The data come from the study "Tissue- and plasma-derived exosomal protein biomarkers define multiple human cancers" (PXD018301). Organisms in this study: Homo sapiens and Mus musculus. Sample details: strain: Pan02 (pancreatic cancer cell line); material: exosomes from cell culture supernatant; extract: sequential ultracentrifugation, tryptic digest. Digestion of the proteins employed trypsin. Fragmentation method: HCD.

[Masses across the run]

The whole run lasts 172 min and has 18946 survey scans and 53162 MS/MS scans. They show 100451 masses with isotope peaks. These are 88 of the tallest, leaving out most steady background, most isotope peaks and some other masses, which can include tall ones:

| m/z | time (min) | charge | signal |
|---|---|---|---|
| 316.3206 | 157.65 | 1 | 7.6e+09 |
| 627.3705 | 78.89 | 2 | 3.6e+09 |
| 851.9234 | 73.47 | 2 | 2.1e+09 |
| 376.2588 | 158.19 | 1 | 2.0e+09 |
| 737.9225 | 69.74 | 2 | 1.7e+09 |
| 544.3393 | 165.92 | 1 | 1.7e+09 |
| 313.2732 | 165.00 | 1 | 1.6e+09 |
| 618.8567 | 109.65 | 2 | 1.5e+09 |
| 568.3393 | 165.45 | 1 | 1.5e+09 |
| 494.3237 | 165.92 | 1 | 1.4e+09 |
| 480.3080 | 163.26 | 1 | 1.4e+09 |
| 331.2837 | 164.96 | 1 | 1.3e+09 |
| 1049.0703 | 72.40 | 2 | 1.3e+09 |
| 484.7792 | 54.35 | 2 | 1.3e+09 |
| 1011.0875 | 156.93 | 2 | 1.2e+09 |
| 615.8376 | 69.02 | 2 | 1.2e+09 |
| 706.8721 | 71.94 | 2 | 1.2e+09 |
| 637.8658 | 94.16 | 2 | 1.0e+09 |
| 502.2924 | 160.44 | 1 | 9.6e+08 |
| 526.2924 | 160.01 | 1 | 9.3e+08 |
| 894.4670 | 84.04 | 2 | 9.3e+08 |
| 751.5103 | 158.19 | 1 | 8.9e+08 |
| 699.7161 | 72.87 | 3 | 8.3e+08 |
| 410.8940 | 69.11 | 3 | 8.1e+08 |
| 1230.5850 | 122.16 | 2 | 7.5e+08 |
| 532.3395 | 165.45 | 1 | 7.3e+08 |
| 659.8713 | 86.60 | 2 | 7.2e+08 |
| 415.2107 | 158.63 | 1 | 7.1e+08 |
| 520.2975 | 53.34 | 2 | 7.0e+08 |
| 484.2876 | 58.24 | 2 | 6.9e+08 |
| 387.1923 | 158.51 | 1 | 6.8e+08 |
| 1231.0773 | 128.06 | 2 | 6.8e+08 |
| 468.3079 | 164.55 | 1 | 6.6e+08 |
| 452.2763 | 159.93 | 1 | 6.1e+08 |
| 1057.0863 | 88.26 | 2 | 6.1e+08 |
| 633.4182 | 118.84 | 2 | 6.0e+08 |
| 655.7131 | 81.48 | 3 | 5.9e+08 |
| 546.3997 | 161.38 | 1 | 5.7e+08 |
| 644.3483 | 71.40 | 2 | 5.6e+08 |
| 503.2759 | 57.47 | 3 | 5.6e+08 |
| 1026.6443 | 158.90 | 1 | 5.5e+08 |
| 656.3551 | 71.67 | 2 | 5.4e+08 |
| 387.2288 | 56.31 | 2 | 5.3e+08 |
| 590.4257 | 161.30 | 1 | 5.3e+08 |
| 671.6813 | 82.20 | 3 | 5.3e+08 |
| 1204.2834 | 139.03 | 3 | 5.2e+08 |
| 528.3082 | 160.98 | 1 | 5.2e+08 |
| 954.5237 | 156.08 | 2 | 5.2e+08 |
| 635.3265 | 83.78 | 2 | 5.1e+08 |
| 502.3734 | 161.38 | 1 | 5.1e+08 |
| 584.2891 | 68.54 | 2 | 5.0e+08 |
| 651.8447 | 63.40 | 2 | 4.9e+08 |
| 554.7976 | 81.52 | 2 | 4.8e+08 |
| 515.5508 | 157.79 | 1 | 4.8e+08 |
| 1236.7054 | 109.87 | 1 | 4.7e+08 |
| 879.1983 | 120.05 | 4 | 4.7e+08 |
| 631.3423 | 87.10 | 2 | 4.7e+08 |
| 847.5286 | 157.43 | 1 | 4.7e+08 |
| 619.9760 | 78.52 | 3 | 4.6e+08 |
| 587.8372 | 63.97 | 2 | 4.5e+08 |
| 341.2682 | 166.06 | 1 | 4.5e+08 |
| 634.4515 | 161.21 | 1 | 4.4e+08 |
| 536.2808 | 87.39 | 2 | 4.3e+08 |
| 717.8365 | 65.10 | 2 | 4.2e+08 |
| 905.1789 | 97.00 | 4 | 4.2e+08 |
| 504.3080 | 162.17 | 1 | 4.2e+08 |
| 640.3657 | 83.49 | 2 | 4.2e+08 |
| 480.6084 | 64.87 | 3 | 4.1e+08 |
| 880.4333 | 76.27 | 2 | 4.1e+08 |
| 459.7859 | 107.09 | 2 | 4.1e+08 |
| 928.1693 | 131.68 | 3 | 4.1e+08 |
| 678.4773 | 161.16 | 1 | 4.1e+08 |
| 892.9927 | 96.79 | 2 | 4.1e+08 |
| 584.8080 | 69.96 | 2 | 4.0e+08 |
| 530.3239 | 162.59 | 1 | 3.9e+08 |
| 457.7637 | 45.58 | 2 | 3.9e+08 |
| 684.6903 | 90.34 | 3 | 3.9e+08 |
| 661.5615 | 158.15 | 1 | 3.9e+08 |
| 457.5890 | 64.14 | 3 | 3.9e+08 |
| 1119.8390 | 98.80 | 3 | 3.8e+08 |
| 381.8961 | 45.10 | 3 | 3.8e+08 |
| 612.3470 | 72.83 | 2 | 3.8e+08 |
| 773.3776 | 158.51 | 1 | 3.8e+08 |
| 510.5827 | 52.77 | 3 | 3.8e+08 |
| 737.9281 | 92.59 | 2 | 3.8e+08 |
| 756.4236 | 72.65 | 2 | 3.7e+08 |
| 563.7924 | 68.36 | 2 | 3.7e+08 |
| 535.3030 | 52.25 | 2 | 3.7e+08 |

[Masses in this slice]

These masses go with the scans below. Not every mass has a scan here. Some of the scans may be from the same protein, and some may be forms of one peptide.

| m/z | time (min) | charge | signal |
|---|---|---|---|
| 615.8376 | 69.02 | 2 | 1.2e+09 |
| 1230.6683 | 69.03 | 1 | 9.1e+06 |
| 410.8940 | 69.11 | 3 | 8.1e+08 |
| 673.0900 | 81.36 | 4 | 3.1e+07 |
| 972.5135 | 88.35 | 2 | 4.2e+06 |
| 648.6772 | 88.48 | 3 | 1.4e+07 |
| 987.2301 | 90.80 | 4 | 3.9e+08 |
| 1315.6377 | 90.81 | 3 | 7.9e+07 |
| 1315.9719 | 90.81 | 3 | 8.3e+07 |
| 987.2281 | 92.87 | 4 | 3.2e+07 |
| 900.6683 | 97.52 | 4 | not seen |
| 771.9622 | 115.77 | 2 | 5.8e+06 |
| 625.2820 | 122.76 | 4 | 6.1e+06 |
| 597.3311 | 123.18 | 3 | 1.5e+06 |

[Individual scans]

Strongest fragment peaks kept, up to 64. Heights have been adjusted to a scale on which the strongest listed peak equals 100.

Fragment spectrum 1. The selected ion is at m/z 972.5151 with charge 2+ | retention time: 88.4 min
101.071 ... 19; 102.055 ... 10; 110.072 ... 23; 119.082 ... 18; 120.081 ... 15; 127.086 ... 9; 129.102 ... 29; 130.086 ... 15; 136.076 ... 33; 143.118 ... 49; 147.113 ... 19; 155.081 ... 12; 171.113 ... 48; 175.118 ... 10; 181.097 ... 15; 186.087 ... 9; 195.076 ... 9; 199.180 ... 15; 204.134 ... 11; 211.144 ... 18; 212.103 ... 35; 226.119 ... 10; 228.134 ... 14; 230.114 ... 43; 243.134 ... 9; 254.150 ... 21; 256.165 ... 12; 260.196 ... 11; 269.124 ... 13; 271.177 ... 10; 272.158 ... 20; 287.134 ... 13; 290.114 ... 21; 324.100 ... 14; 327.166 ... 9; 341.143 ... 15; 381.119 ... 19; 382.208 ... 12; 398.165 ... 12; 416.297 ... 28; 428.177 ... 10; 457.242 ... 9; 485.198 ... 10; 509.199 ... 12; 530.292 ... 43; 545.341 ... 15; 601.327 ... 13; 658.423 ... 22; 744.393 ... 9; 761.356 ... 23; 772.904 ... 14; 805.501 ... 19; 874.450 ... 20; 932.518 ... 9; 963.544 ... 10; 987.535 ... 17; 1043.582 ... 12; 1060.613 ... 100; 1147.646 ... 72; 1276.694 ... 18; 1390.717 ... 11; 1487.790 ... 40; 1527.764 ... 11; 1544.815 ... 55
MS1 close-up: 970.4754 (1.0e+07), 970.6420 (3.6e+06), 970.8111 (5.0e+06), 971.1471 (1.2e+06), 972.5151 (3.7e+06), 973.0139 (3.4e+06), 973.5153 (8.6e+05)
Candidate sequences:
- GITQGPNESPSAFLERLK	firm, 99%
Source protein: a variant or close relative of Gag-Pol polyprotein (A0A240FAT1)
Assignments: 147.113 y1, 260.196 y2, 416.297 y3, 545.341 y4, 658.423 y5, 805.501 y6, 963.544 y8, 1060.613 y9, 1147.646 y10, 1276.694 y11, 1390.717 y12, 1487.790 y13, 744.393 y13 2+, 1544.815 y14, 772.904 y14 2+, 171.113 b2, 272.158 b3, 457.242 b5, 129.102 y1-H2O, 130.086 y1-NH3, 1043.582 y9-NH3, 1527.764 y14-NH3, 254.150 b3-H2O, 382.208 b4-H2O, 143.118 a2, 127.086 GP-CO internal, 155.081 GP internal, 186.087 QG internal, 212.103 PN internal, 230.114 TQ internal, 243.134 LE internal, 269.124 GPN internal, 287.134 TQG internal, 341.143 PNE internal, 398.165 GPNE internal, 428.177 PNES internal, 101.071 immonium Q, 102.055 immonium E, 120.081 immonium F

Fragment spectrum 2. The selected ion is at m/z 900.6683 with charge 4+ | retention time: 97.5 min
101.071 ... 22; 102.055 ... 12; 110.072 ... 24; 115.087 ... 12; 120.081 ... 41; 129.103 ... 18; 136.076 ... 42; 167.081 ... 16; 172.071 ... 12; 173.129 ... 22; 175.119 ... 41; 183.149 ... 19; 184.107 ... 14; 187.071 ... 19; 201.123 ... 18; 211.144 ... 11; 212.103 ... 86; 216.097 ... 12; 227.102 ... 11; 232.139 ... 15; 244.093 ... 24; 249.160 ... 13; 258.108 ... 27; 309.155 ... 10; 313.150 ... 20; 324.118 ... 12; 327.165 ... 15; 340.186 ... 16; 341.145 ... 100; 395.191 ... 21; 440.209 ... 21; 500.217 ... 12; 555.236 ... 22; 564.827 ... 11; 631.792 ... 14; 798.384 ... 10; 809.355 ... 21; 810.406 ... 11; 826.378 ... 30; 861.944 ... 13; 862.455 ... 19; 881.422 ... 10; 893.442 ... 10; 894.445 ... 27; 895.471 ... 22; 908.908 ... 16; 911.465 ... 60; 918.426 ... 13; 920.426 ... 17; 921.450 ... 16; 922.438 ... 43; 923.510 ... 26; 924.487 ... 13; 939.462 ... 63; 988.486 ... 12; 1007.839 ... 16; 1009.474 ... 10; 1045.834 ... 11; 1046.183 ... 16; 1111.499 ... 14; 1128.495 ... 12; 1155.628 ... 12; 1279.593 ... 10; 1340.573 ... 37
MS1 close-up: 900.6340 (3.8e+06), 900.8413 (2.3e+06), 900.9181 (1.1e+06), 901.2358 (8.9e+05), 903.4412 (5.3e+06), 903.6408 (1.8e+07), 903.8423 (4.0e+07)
Candidate sequences: unassigned

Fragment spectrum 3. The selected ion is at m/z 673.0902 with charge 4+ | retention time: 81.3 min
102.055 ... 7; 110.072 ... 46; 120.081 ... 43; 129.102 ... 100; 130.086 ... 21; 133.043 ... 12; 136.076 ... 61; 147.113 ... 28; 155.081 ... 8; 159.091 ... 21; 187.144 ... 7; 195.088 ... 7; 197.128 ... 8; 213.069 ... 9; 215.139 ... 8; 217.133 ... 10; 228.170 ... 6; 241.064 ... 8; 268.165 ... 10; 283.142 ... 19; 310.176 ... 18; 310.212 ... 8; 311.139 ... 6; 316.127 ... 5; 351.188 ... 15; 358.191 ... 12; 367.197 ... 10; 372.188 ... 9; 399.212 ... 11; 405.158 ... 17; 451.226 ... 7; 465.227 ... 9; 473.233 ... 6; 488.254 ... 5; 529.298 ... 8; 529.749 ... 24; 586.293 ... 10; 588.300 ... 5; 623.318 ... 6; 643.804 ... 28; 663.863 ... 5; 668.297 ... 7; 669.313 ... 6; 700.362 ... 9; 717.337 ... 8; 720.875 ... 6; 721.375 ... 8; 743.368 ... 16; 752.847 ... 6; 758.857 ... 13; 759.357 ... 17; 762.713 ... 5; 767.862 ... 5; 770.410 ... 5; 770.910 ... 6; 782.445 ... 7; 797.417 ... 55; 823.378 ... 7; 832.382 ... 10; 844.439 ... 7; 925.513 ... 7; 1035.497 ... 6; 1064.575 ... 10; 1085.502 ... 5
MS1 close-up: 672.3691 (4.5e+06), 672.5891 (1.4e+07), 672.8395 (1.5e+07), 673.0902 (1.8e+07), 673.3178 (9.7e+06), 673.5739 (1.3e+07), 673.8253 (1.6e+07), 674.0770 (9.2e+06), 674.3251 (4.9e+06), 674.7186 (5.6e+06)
Candidate sequences:
- GHRPGTHWEIDFTEVRPGLYGHK	firm, 99%
Source protein: a variant or close relative of Gag-Pol polyprotein (A0A240FAT1)
Assignments: 147.113 y1, 195.088 b2, 351.188 b3, 743.368 b7, 372.188 b7 2+, 465.227 b8 2+, 529.749 b9 2+, 586.293 b10 2+, 643.804 b11 2+, 717.337 b12 2+, 767.862 b13 2+, 832.382 b14 2+, 129.102 y1-H2O, 130.086 y1-NH3, 588.300 b6-H2O, 758.857 b13-H2O 2+, 823.378 b14-H2O 2+, 155.081 PG internal, 268.165 PGL internal, 316.127 WE internal, 102.055 immonium E, 110.072 immonium H, 120.081 immonium F, 136.076 immonium Y, 159.091 immonium W, 759.357 b13-H2O 2+ isotope

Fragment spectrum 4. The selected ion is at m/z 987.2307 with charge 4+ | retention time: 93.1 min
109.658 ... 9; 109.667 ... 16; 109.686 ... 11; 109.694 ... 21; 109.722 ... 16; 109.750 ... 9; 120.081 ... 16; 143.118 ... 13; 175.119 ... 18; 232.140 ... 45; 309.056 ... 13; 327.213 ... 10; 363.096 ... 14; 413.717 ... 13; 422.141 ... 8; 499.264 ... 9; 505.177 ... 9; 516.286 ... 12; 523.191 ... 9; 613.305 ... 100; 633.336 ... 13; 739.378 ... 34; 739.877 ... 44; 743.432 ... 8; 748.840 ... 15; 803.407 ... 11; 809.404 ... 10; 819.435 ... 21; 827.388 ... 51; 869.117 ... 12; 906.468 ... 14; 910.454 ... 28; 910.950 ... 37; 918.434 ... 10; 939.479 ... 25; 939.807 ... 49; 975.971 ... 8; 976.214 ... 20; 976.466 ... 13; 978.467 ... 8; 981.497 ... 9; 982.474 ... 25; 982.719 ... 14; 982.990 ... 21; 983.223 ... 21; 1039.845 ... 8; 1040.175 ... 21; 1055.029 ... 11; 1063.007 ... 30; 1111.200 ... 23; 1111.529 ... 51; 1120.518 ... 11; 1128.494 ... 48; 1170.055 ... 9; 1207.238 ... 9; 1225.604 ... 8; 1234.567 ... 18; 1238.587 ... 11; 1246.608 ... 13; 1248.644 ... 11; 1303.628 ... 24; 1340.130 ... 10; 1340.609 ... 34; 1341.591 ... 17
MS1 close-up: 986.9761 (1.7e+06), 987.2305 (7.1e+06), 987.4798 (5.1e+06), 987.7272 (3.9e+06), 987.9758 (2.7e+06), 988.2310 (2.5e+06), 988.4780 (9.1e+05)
Candidate sequences:
- AVRGNDGRPTQLPNEVN(+0.98)AAFPLERPDWDYTTTEGR at M+2	good, 90%
Source protein: a variant or close relative of Gag-Pol polyprotein (A0A240FAT1)
Assignments: 175.119 y1, 232.140 y2, 827.388 y7, 1128.494 y9, 748.840 y12 2+, 918.434 y15 2+, 1063.007 y18 2+, 1120.518 y19 2+, 1170.055 y20 2+, 1234.567 y21 2+, 1340.130 y23 2+, 1040.175 y27 3+, 1111.200 y29 3+, 327.213 b3, 613.305 b6, 413.717 b8 2+, 633.336 b12 2+, 803.407 b15 2+, 910.454 b17 2+, 981.497 b19 2+, 1055.029 b20 2+, 939.479 b26 3+, 1039.845 b28 3+, 809.404 b8-NH3, 1248.644 b12-NH3, 143.118 a2, 982.474 precursor-NH3 4+, 120.081 immonium F, 910.950 b17 2+ isotope, 939.807 b26 3+ isotope, 982.719 precursor-NH3 4+ isotope, 1111.529 y29 3+ isotope

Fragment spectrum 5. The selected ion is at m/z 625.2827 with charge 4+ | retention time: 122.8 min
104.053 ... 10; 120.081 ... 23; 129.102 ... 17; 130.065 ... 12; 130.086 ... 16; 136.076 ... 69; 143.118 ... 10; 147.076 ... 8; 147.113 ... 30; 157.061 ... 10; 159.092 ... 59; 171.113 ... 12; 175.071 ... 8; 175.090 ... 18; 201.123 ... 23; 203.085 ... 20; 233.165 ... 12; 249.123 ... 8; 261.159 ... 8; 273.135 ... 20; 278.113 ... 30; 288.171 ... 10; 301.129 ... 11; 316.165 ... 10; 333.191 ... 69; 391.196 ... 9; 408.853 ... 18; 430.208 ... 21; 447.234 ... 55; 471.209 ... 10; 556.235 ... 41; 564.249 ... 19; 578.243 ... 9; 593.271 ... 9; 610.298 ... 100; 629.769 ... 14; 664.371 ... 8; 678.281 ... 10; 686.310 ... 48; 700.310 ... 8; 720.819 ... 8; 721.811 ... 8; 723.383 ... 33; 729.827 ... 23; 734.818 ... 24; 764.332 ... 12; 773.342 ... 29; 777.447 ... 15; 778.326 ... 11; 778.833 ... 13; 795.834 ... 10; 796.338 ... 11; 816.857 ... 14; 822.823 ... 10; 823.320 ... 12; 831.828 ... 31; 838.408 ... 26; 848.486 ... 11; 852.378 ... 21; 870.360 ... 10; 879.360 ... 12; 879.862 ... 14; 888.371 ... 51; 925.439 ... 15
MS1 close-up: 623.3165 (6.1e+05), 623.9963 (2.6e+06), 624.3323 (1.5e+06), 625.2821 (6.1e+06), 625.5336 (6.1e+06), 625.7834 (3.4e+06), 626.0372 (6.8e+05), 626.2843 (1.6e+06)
Candidate sequences:
- M(+15.99)GGDGQLQYWPFSSSDLYNWK at M+3	tentative, 60%
- MGGDGQLQYWP(+15.99)FSSSDLYNWK at M+3	speculative, 15%
- MGGDGQLQYW(+15.99)PFSSSDLYNWK at M+3	speculative, 10%
Localization is not certain.
Source protein: a variant or close relative of Gag-Pol polyprotein (A0A240FAT1)
Assignments for the leading candidate: 147.113 y1, 333.191 y2, 447.234 y3, 610.298 y4, 723.383 y5, 838.408 y6, 925.439 y7, 129.102 y1-H2O, 130.086 y1-NH3, 316.165 y2-NH3, 430.208 y3-NH3, 593.271 y4-NH3, 147.076 SS-CO internal, 157.061 SS-H2O internal, 175.071 SS internal, 273.135 NW-CO internal, 278.113 YN internal, 301.129 NW internal, 391.196 LYN internal, 104.053 immonium M, 120.081 immonium F, 136.076 immonium Y, 159.092 immonium W

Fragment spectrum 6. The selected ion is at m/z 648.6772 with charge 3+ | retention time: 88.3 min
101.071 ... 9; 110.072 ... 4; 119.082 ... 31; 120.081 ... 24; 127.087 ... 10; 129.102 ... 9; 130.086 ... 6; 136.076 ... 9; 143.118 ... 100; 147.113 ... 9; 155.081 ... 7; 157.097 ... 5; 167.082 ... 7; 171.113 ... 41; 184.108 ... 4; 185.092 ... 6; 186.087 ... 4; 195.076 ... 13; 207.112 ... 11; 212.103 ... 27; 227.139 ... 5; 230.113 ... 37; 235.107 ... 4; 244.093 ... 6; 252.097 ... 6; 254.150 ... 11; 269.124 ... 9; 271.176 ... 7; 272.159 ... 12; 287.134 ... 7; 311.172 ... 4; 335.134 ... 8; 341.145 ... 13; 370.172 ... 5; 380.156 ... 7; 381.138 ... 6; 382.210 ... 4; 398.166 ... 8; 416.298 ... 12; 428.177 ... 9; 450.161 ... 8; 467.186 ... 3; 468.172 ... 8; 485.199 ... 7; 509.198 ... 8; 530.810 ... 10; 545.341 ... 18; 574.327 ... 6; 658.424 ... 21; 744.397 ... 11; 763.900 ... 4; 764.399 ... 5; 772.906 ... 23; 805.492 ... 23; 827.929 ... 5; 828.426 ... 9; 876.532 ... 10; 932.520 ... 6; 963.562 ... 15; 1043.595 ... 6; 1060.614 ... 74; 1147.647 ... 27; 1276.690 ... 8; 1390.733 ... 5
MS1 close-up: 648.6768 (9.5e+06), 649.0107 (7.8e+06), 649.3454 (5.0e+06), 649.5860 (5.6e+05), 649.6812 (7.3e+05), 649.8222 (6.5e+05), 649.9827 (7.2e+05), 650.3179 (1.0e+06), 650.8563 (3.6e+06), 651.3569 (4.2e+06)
The same neutral mass as scan 1, in a different charge state and at about the same time. The peaks in common include that scan's y6, y8, y9, y10, y11, y12, y13 2+ and y14 2+.
Candidate sequences:
- GITQGPNESPSAFLERLK	firm, 99%
Source protein: a variant or close relative of Gag-Pol polyprotein (A0A240FAT1)
Assignments: 147.113 y1, 416.298 y3, 545.341 y4, 658.424 y5, 805.492 y6, 876.532 y7, 963.562 y8, 1060.614 y9, 530.810 y9 2+, 1147.647 y10, 574.327 y10 2+, 1276.690 y11, 1390.733 y12, 744.397 y13 2+, 772.906 y14 2+, 171.113 b2, 272.159 b3, 129.102 y1-H2O, 130.086 y1-NH3, 1043.595 y9-NH3, 763.900 y14-H2O 2+, 764.399 y14-NH3 2+, 827.929 y15-H2O 2+, 828.426 y15-NH3 2+, 254.150 b3-H2O, 382.210 b4-H2O, 143.118 a2, 127.087 GP-CO internal, 155.081 GP internal, 157.097 SP-CO internal, 167.082 SP-H2O internal, 184.108 PN-CO internal, 185.092 SP internal, 186.087 QG internal, 212.103 PN internal, 230.113 TQ internal, 244.093 NE internal, 269.124 GPN internal, 287.134 TQG internal, 341.145 PNE internal, 398.166 GPNE internal, 428.177 PNES internal, 101.071 immonium Q, 120.081 immonium F

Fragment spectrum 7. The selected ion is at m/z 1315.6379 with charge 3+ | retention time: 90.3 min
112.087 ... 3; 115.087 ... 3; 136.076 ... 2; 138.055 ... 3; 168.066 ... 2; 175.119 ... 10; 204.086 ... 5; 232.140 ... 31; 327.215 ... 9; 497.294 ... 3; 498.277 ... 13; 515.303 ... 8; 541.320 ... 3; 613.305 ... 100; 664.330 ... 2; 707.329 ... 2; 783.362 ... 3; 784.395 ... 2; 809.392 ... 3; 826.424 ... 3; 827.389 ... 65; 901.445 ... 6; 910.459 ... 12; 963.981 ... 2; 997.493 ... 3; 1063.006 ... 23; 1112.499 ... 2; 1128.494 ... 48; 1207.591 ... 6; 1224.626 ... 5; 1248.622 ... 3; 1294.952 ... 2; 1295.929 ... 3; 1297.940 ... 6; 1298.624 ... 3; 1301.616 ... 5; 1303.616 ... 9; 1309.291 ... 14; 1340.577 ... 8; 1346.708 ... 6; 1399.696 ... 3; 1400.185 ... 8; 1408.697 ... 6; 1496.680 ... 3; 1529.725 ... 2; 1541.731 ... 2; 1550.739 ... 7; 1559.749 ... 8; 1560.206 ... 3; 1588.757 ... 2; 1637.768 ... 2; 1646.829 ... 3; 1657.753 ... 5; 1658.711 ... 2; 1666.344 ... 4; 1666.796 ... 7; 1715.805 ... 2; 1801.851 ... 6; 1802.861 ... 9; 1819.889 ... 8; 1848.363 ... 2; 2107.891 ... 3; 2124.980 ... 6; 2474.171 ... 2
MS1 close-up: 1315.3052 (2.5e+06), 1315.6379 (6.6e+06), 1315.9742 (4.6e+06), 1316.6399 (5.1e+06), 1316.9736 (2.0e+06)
Candidate sequences:
- AVRGNDGRPTQLPNEVN(+0.98)AAFPLERPDWDYTTTEGR at M+1	good, 90%
Source protein: a variant or close relative of Gag-Pol polyprotein (A0A240FAT1)
Assignments: 175.119 y1, 232.140 y2, 664.330 y6, 827.389 y7, 1128.494 y9, 1340.577 y11, 1496.680 y12, 2124.980 y18, 1063.006 y18 2+, 1559.749 y27 2+, 1637.768 y28 2+, 327.215 b3, 498.277 b5, 613.305 b6, 826.424 b8, 1819.889 b17, 910.459 b17 2+, 1224.626 b23 2+, 1408.697 b26 2+, 809.392 b8-NH3, 1248.622 b12-NH3, 1588.757 b15-NH3, 1802.861 b17-NH3, 901.445 b17-H2O 2+, 1399.696 b26-H2O 2+, 1400.185 b26-NH3 2+, 1550.739 b28-NH3 2+, 1848.363 b33-NH3 2+, 1309.291 precursor-H2O 3+, 112.087 immonium R-NH3, 136.076 immonium Y

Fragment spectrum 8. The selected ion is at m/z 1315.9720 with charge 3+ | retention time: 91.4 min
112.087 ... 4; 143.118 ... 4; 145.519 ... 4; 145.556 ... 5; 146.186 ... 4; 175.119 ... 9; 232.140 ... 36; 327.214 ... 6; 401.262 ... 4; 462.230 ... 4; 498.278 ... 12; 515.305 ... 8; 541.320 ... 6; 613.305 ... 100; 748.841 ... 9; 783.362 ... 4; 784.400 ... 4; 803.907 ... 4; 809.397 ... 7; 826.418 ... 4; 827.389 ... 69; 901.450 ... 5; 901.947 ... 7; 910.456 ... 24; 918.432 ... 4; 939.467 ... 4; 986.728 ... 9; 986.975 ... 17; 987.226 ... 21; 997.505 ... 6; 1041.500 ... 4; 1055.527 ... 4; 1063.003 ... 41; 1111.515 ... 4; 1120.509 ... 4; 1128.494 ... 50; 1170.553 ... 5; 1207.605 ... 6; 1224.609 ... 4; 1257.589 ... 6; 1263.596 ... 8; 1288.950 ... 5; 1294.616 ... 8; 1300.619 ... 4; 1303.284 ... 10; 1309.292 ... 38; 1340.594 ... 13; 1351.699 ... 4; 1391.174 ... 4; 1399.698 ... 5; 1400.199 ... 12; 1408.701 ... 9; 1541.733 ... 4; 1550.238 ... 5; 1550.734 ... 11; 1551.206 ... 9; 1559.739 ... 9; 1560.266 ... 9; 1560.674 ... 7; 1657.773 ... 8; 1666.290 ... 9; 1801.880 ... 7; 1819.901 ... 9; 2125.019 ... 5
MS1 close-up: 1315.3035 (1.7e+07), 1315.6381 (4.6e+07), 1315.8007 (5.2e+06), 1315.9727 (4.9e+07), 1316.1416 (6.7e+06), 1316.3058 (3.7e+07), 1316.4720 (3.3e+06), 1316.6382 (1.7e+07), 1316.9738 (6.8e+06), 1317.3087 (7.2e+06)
Candidate sequences:
- AVRGNDGRPTQLPNEVN(+0.98)AAFPLERPDWDYTTTEGR at M+2	good, 90%
Source protein: a variant or close relative of Gag-Pol polyprotein (A0A240FAT1)
Assignments: 175.119 y1, 232.140 y2, 462.230 y4, 827.389 y7, 1128.494 y9, 748.841 y12 2+, 918.432 y15 2+, 1063.003 y18 2+, 1120.509 y19 2+, 1559.739 y27 2+, 1666.290 y29 2+, 327.214 b3, 498.278 b5, 613.305 b6, 1819.901 b17, 910.456 b17 2+, 1224.609 b23 2+, 1408.701 b26 2+, 1111.515 y19-H2O 2+, 1657.773 y29-NH3 2+, 809.397 b8-NH3, 1801.880 b17-H2O, 901.450 b17-H2O 2+, 901.947 b17-NH3 2+, 1399.698 b26-H2O 2+, 1400.199 b26-NH3 2+, 1550.734 b28-NH3 2+, 143.118 a2, 1309.292 precursor-H2O 3+, 112.087 immonium R-NH3

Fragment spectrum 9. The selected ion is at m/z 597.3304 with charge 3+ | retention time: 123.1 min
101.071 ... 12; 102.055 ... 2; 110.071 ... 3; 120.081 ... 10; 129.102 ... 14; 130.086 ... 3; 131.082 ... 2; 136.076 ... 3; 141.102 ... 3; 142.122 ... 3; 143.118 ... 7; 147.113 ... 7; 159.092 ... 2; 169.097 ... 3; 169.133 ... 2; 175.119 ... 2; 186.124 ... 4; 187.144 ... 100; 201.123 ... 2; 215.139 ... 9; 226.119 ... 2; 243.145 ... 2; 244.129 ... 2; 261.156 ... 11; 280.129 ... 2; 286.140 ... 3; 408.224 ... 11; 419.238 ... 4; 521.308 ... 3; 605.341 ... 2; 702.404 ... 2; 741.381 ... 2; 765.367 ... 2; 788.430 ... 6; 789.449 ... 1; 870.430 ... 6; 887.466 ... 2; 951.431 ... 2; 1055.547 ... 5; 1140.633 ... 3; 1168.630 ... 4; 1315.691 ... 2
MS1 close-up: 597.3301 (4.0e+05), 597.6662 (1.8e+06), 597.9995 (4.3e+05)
Candidate sequences:
- TLGDLVREAEK(+57.02)IFNK	speculative, 15%
- TLGDLVRE(+57.02)AEKIFNK	speculative, 10%
- TLGDLVREAE(+57.02)KIFNK	speculative, 10%
Localization is not certain.
Source protein: a variant or close relative of Gag-Pol polyprotein (A0A240FAT1), if the peptide is right
Assignments for the leading candidate: 147.113 y1, 261.156 y2, 131.082 y2 2+, 408.224 y3, 521.308 y4, 702.404 y11 2+, 788.430 y13 2+, 215.139 b2, 129.102 y1-H2O, 130.086 y1-NH3, 243.145 y2-H2O, 244.129 y2-NH3, 187.144 a2, 286.140 LGD internal, 102.055 immonium E, 120.081 immonium F

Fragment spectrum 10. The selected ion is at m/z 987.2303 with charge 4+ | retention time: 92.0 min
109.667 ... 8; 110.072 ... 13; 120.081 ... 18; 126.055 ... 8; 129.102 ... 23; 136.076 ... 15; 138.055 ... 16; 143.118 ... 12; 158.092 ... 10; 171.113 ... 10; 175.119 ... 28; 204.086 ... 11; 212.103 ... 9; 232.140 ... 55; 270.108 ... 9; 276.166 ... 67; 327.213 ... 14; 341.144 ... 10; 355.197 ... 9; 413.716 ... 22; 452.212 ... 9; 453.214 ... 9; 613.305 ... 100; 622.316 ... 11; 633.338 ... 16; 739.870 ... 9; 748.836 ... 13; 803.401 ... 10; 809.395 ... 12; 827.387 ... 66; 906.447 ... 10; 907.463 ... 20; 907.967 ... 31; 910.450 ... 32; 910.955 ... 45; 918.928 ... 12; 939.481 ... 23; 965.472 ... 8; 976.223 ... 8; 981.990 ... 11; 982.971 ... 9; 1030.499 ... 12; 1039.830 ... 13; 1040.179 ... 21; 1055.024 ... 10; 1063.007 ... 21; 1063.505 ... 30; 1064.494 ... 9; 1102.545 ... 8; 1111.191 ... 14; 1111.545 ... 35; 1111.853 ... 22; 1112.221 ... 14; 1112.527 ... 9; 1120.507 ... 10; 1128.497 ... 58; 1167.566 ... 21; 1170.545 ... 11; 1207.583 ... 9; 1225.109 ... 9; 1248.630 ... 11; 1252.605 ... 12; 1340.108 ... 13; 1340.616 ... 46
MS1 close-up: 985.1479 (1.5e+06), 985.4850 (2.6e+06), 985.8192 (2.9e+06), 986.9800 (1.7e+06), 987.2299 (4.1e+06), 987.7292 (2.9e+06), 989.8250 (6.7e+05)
Candidate sequences:
- AVRGNDGRPTQLPNEVN(+0.98)AAFPLERPDWDYTTTEGR at M+2	good, 90%
Source protein: a variant or close relative of Gag-Pol polyprotein (A0A240FAT1)
Assignments: 175.119 y1, 232.140 y2, 827.387 y7, 1128.497 y9, 748.836 y12 2+, 1063.007 y18 2+, 1120.507 y19 2+, 1340.108 y23 2+, 1040.179 y27 3+, 1111.191 y29 3+, 171.113 b2, 327.213 b3, 613.305 b6, 413.716 b8 2+, 633.338 b12 2+, 803.401 b15 2+, 910.450 b17 2+, 1055.024 b20 2+, 939.481 b26 3+, 1039.830 b28 3+, 158.092 y1-NH3, 982.971 y16-H2O 2+, 809.395 b8-NH3, 906.447 b9-NH3, 1248.630 b12-NH3, 143.118 a2, 212.103 PN internal, 341.144 PNE internal, 120.081 immonium F, 136.076 immonium Y, 910.955 b17 2+ isotope, 1063.505 y18 2+ isotope, 1340.616 y23 2+ isotope

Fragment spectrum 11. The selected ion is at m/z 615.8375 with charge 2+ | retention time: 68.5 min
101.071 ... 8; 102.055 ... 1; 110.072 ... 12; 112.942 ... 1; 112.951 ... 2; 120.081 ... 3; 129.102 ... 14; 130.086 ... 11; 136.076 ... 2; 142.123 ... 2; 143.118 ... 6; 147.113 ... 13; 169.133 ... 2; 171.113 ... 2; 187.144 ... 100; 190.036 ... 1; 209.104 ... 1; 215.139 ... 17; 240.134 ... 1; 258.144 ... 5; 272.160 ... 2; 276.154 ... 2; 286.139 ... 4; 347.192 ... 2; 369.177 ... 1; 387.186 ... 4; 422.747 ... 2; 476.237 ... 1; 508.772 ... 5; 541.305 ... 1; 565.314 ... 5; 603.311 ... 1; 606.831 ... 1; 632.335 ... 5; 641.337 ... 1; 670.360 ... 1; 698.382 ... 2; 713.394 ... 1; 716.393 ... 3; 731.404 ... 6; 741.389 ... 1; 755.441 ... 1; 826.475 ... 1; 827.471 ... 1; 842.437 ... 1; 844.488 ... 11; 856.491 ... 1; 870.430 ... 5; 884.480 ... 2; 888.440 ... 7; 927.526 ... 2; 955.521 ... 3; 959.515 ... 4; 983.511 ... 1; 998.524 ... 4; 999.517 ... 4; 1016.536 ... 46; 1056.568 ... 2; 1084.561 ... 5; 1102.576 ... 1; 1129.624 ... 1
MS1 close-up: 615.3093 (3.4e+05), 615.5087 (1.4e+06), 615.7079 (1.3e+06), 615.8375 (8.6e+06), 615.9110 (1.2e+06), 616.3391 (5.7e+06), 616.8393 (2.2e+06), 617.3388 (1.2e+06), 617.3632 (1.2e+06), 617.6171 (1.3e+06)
Candidate sequences:
- TLGDLVREAEK	firm, 99%
Source protein: a variant or close relative of Gag-Pol polyprotein (A0A240FAT1)
Assignments: 147.113 y1, 276.154 y2, 347.192 y3, 476.237 y4, 632.335 y5, 731.404 y6, 844.488 y7, 422.747 y7 2+, 959.515 y8, 1016.536 y9, 508.772 y9 2+, 1129.624 y10, 565.314 y10 2+, 215.139 b2, 272.160 b3, 387.186 b4, 755.441 b7, 884.480 b8, 955.521 b9, 1084.561 b10, 129.102 y1-H2O, 130.086 y1-NH3, 258.144 y2-H2O, 713.394 y6-H2O, 826.475 y7-H2O, 998.524 y9-H2O, 999.517 y9-NH3, 369.177 b4-H2O, 187.144 a2, 856.491 a8, 927.526 a9, 1056.568 a10, 606.831 precursor-H2O 2+, 143.118 LG-CO internal, 171.113 LG internal, 286.139 LGD internal, 102.055 immonium E, 827.471 y7-H2O isotope

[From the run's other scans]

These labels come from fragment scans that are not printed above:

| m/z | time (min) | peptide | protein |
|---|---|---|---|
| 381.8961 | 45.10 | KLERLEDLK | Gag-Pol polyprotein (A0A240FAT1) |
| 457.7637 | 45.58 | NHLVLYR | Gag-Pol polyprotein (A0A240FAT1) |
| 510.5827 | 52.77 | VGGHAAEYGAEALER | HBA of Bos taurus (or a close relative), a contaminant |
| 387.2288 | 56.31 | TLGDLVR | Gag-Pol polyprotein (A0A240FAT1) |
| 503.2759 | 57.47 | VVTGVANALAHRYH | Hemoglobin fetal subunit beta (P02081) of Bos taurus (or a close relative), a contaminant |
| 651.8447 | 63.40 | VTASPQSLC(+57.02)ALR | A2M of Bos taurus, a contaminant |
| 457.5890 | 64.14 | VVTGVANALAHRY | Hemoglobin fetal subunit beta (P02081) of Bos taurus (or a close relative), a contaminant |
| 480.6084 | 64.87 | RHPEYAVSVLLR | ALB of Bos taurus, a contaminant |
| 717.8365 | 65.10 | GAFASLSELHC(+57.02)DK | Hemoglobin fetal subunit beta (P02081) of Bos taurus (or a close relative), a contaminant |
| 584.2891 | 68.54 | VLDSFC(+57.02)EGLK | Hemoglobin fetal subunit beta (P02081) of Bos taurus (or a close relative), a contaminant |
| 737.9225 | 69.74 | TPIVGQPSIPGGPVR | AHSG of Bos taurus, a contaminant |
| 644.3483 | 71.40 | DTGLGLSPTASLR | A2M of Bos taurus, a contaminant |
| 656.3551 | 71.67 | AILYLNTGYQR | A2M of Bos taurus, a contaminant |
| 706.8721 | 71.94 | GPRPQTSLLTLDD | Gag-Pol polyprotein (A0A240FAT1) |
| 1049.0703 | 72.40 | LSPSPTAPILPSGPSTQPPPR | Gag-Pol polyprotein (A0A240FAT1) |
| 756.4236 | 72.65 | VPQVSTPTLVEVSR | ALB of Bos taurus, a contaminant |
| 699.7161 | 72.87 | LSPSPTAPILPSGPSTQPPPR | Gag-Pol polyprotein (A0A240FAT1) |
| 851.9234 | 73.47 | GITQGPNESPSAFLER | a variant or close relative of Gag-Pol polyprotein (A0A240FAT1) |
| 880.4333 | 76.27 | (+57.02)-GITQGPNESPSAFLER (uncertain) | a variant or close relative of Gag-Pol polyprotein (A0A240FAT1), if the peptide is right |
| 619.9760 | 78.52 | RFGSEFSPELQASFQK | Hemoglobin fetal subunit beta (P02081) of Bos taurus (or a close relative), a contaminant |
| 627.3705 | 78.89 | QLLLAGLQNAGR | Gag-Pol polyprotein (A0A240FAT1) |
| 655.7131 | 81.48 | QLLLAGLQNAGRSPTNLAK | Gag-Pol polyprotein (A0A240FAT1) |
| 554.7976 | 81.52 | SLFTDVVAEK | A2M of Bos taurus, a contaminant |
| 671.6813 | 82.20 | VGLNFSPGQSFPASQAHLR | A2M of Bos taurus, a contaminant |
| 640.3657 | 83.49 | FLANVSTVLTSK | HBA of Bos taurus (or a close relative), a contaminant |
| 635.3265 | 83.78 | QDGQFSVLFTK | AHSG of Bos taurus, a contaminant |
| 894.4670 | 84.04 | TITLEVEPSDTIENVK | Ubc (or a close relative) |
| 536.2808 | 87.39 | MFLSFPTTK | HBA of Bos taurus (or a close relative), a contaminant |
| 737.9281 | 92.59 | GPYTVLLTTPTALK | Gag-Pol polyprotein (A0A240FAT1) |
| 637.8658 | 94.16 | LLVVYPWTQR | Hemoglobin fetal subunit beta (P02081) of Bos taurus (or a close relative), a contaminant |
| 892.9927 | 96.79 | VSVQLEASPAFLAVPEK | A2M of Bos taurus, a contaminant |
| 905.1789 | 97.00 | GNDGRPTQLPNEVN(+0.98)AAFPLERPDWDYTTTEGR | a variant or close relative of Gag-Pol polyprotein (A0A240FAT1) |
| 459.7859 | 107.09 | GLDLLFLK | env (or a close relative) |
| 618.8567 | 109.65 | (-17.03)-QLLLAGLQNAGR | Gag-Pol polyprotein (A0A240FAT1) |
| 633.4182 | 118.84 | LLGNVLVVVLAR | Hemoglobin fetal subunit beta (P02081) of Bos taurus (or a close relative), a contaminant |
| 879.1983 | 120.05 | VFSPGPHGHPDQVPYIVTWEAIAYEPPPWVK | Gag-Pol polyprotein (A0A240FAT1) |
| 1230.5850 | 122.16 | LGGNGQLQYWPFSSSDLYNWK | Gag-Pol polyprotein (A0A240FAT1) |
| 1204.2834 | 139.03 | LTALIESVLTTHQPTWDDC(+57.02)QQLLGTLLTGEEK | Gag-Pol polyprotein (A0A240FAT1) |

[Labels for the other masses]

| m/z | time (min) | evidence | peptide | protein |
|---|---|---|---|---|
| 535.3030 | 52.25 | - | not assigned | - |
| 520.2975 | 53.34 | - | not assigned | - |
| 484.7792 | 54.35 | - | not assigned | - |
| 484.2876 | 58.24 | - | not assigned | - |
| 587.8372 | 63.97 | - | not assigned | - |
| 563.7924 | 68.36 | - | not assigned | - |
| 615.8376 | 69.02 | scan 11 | TLGDLVREAEK | a variant or close relative of Gag-Pol polyprotein (A0A240FAT1) |
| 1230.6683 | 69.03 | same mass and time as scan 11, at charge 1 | TLGDLVREAEK | a variant or close relative of Gag-Pol polyprotein (A0A240FAT1) |
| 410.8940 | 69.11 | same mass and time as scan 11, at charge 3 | TLGDLVREAEK | a variant or close relative of Gag-Pol polyprotein (A0A240FAT1) |
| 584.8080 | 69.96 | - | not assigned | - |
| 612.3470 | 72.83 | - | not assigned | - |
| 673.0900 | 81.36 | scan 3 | GHRPGTHWEIDFTEVRPGLYGHK | a variant or close relative of Gag-Pol polyprotein (A0A240FAT1) |
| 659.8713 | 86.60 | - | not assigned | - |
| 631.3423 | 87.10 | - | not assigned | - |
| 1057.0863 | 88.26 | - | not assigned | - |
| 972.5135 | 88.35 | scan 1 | GITQGPNESPSAFLERLK | a variant or close relative of Gag-Pol polyprotein (A0A240FAT1) |
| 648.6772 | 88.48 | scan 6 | GITQGPNESPSAFLERLK | a variant or close relative of Gag-Pol polyprotein (A0A240FAT1) |
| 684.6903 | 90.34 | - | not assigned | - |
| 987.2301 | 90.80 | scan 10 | AVRGNDGRPTQLPNEVN(+0.98)AAFPLERPDWDYTTTEGR at M+2 | a variant or close relative of Gag-Pol polyprotein (A0A240FAT1) |
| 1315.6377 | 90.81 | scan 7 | AVRGNDGRPTQLPNEVN(+0.98)AAFPLERPDWDYTTTEGR at M+1 | a variant or close relative of Gag-Pol polyprotein (A0A240FAT1) |
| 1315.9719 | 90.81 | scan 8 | AVRGNDGRPTQLPNEVN(+0.98)AAFPLERPDWDYTTTEGR at M+2 | a variant or close relative of Gag-Pol polyprotein (A0A240FAT1) |
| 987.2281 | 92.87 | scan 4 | AVRGNDGRPTQLPNEVN(+0.98)AAFPLERPDWDYTTTEGR at M+2 | a variant or close relative of Gag-Pol polyprotein (A0A240FAT1) |
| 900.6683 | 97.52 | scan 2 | not assigned | - |
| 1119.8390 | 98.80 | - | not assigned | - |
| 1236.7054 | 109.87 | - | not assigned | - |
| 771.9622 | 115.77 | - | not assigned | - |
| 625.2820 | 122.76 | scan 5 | M(+15.99)GGDGQLQYWPFSSSDLYNWK at M+3 (site uncertain) | a variant or close relative of Gag-Pol polyprotein (A0A240FAT1) |
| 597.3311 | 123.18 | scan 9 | TLGDLVREAEK(+57.02)IFNK (only a guess) | a variant or close relative of Gag-Pol polyprotein (A0A240FAT1), if the peptide is right |
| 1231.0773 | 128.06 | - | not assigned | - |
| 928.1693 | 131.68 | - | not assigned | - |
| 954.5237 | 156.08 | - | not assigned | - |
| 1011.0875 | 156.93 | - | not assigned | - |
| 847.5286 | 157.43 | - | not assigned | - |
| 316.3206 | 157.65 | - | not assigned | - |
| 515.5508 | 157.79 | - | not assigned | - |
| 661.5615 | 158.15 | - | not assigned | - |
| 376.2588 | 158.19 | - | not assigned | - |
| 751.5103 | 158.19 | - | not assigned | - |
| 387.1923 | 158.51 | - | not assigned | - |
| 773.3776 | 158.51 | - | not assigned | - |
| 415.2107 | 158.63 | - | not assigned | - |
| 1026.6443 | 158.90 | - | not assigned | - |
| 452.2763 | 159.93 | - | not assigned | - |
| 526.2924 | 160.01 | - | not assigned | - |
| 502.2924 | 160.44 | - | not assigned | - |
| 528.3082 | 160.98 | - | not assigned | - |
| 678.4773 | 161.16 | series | likely a PEG-type polymer or detergent, in a series with steps of C2H4O | - |
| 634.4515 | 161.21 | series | likely a PEG-type polymer or detergent, in a series with steps of C2H4O | - |
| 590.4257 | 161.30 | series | likely a PEG-type polymer or detergent, in a series with steps of C2H4O | - |
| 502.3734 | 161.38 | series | likely a PEG-type polymer or detergent, in a series with steps of C2H4O | - |
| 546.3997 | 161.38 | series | likely a PEG-type polymer or detergent, in a series with steps of C2H4O | - |
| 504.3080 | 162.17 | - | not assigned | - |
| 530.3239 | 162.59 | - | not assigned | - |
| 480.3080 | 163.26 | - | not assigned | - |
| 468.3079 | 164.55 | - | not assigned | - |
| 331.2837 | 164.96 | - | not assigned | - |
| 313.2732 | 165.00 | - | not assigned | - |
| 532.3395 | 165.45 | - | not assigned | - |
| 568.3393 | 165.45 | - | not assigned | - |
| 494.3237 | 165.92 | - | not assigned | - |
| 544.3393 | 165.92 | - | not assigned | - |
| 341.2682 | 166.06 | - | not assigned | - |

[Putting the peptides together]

- Scans 1, 3, 4, 5, 6, 7, 8, 10 and 11: 5 peptides of Gag-Pol polyprotein (A0A240FAT1) or of its close relatives. Scan 9 may belong here too.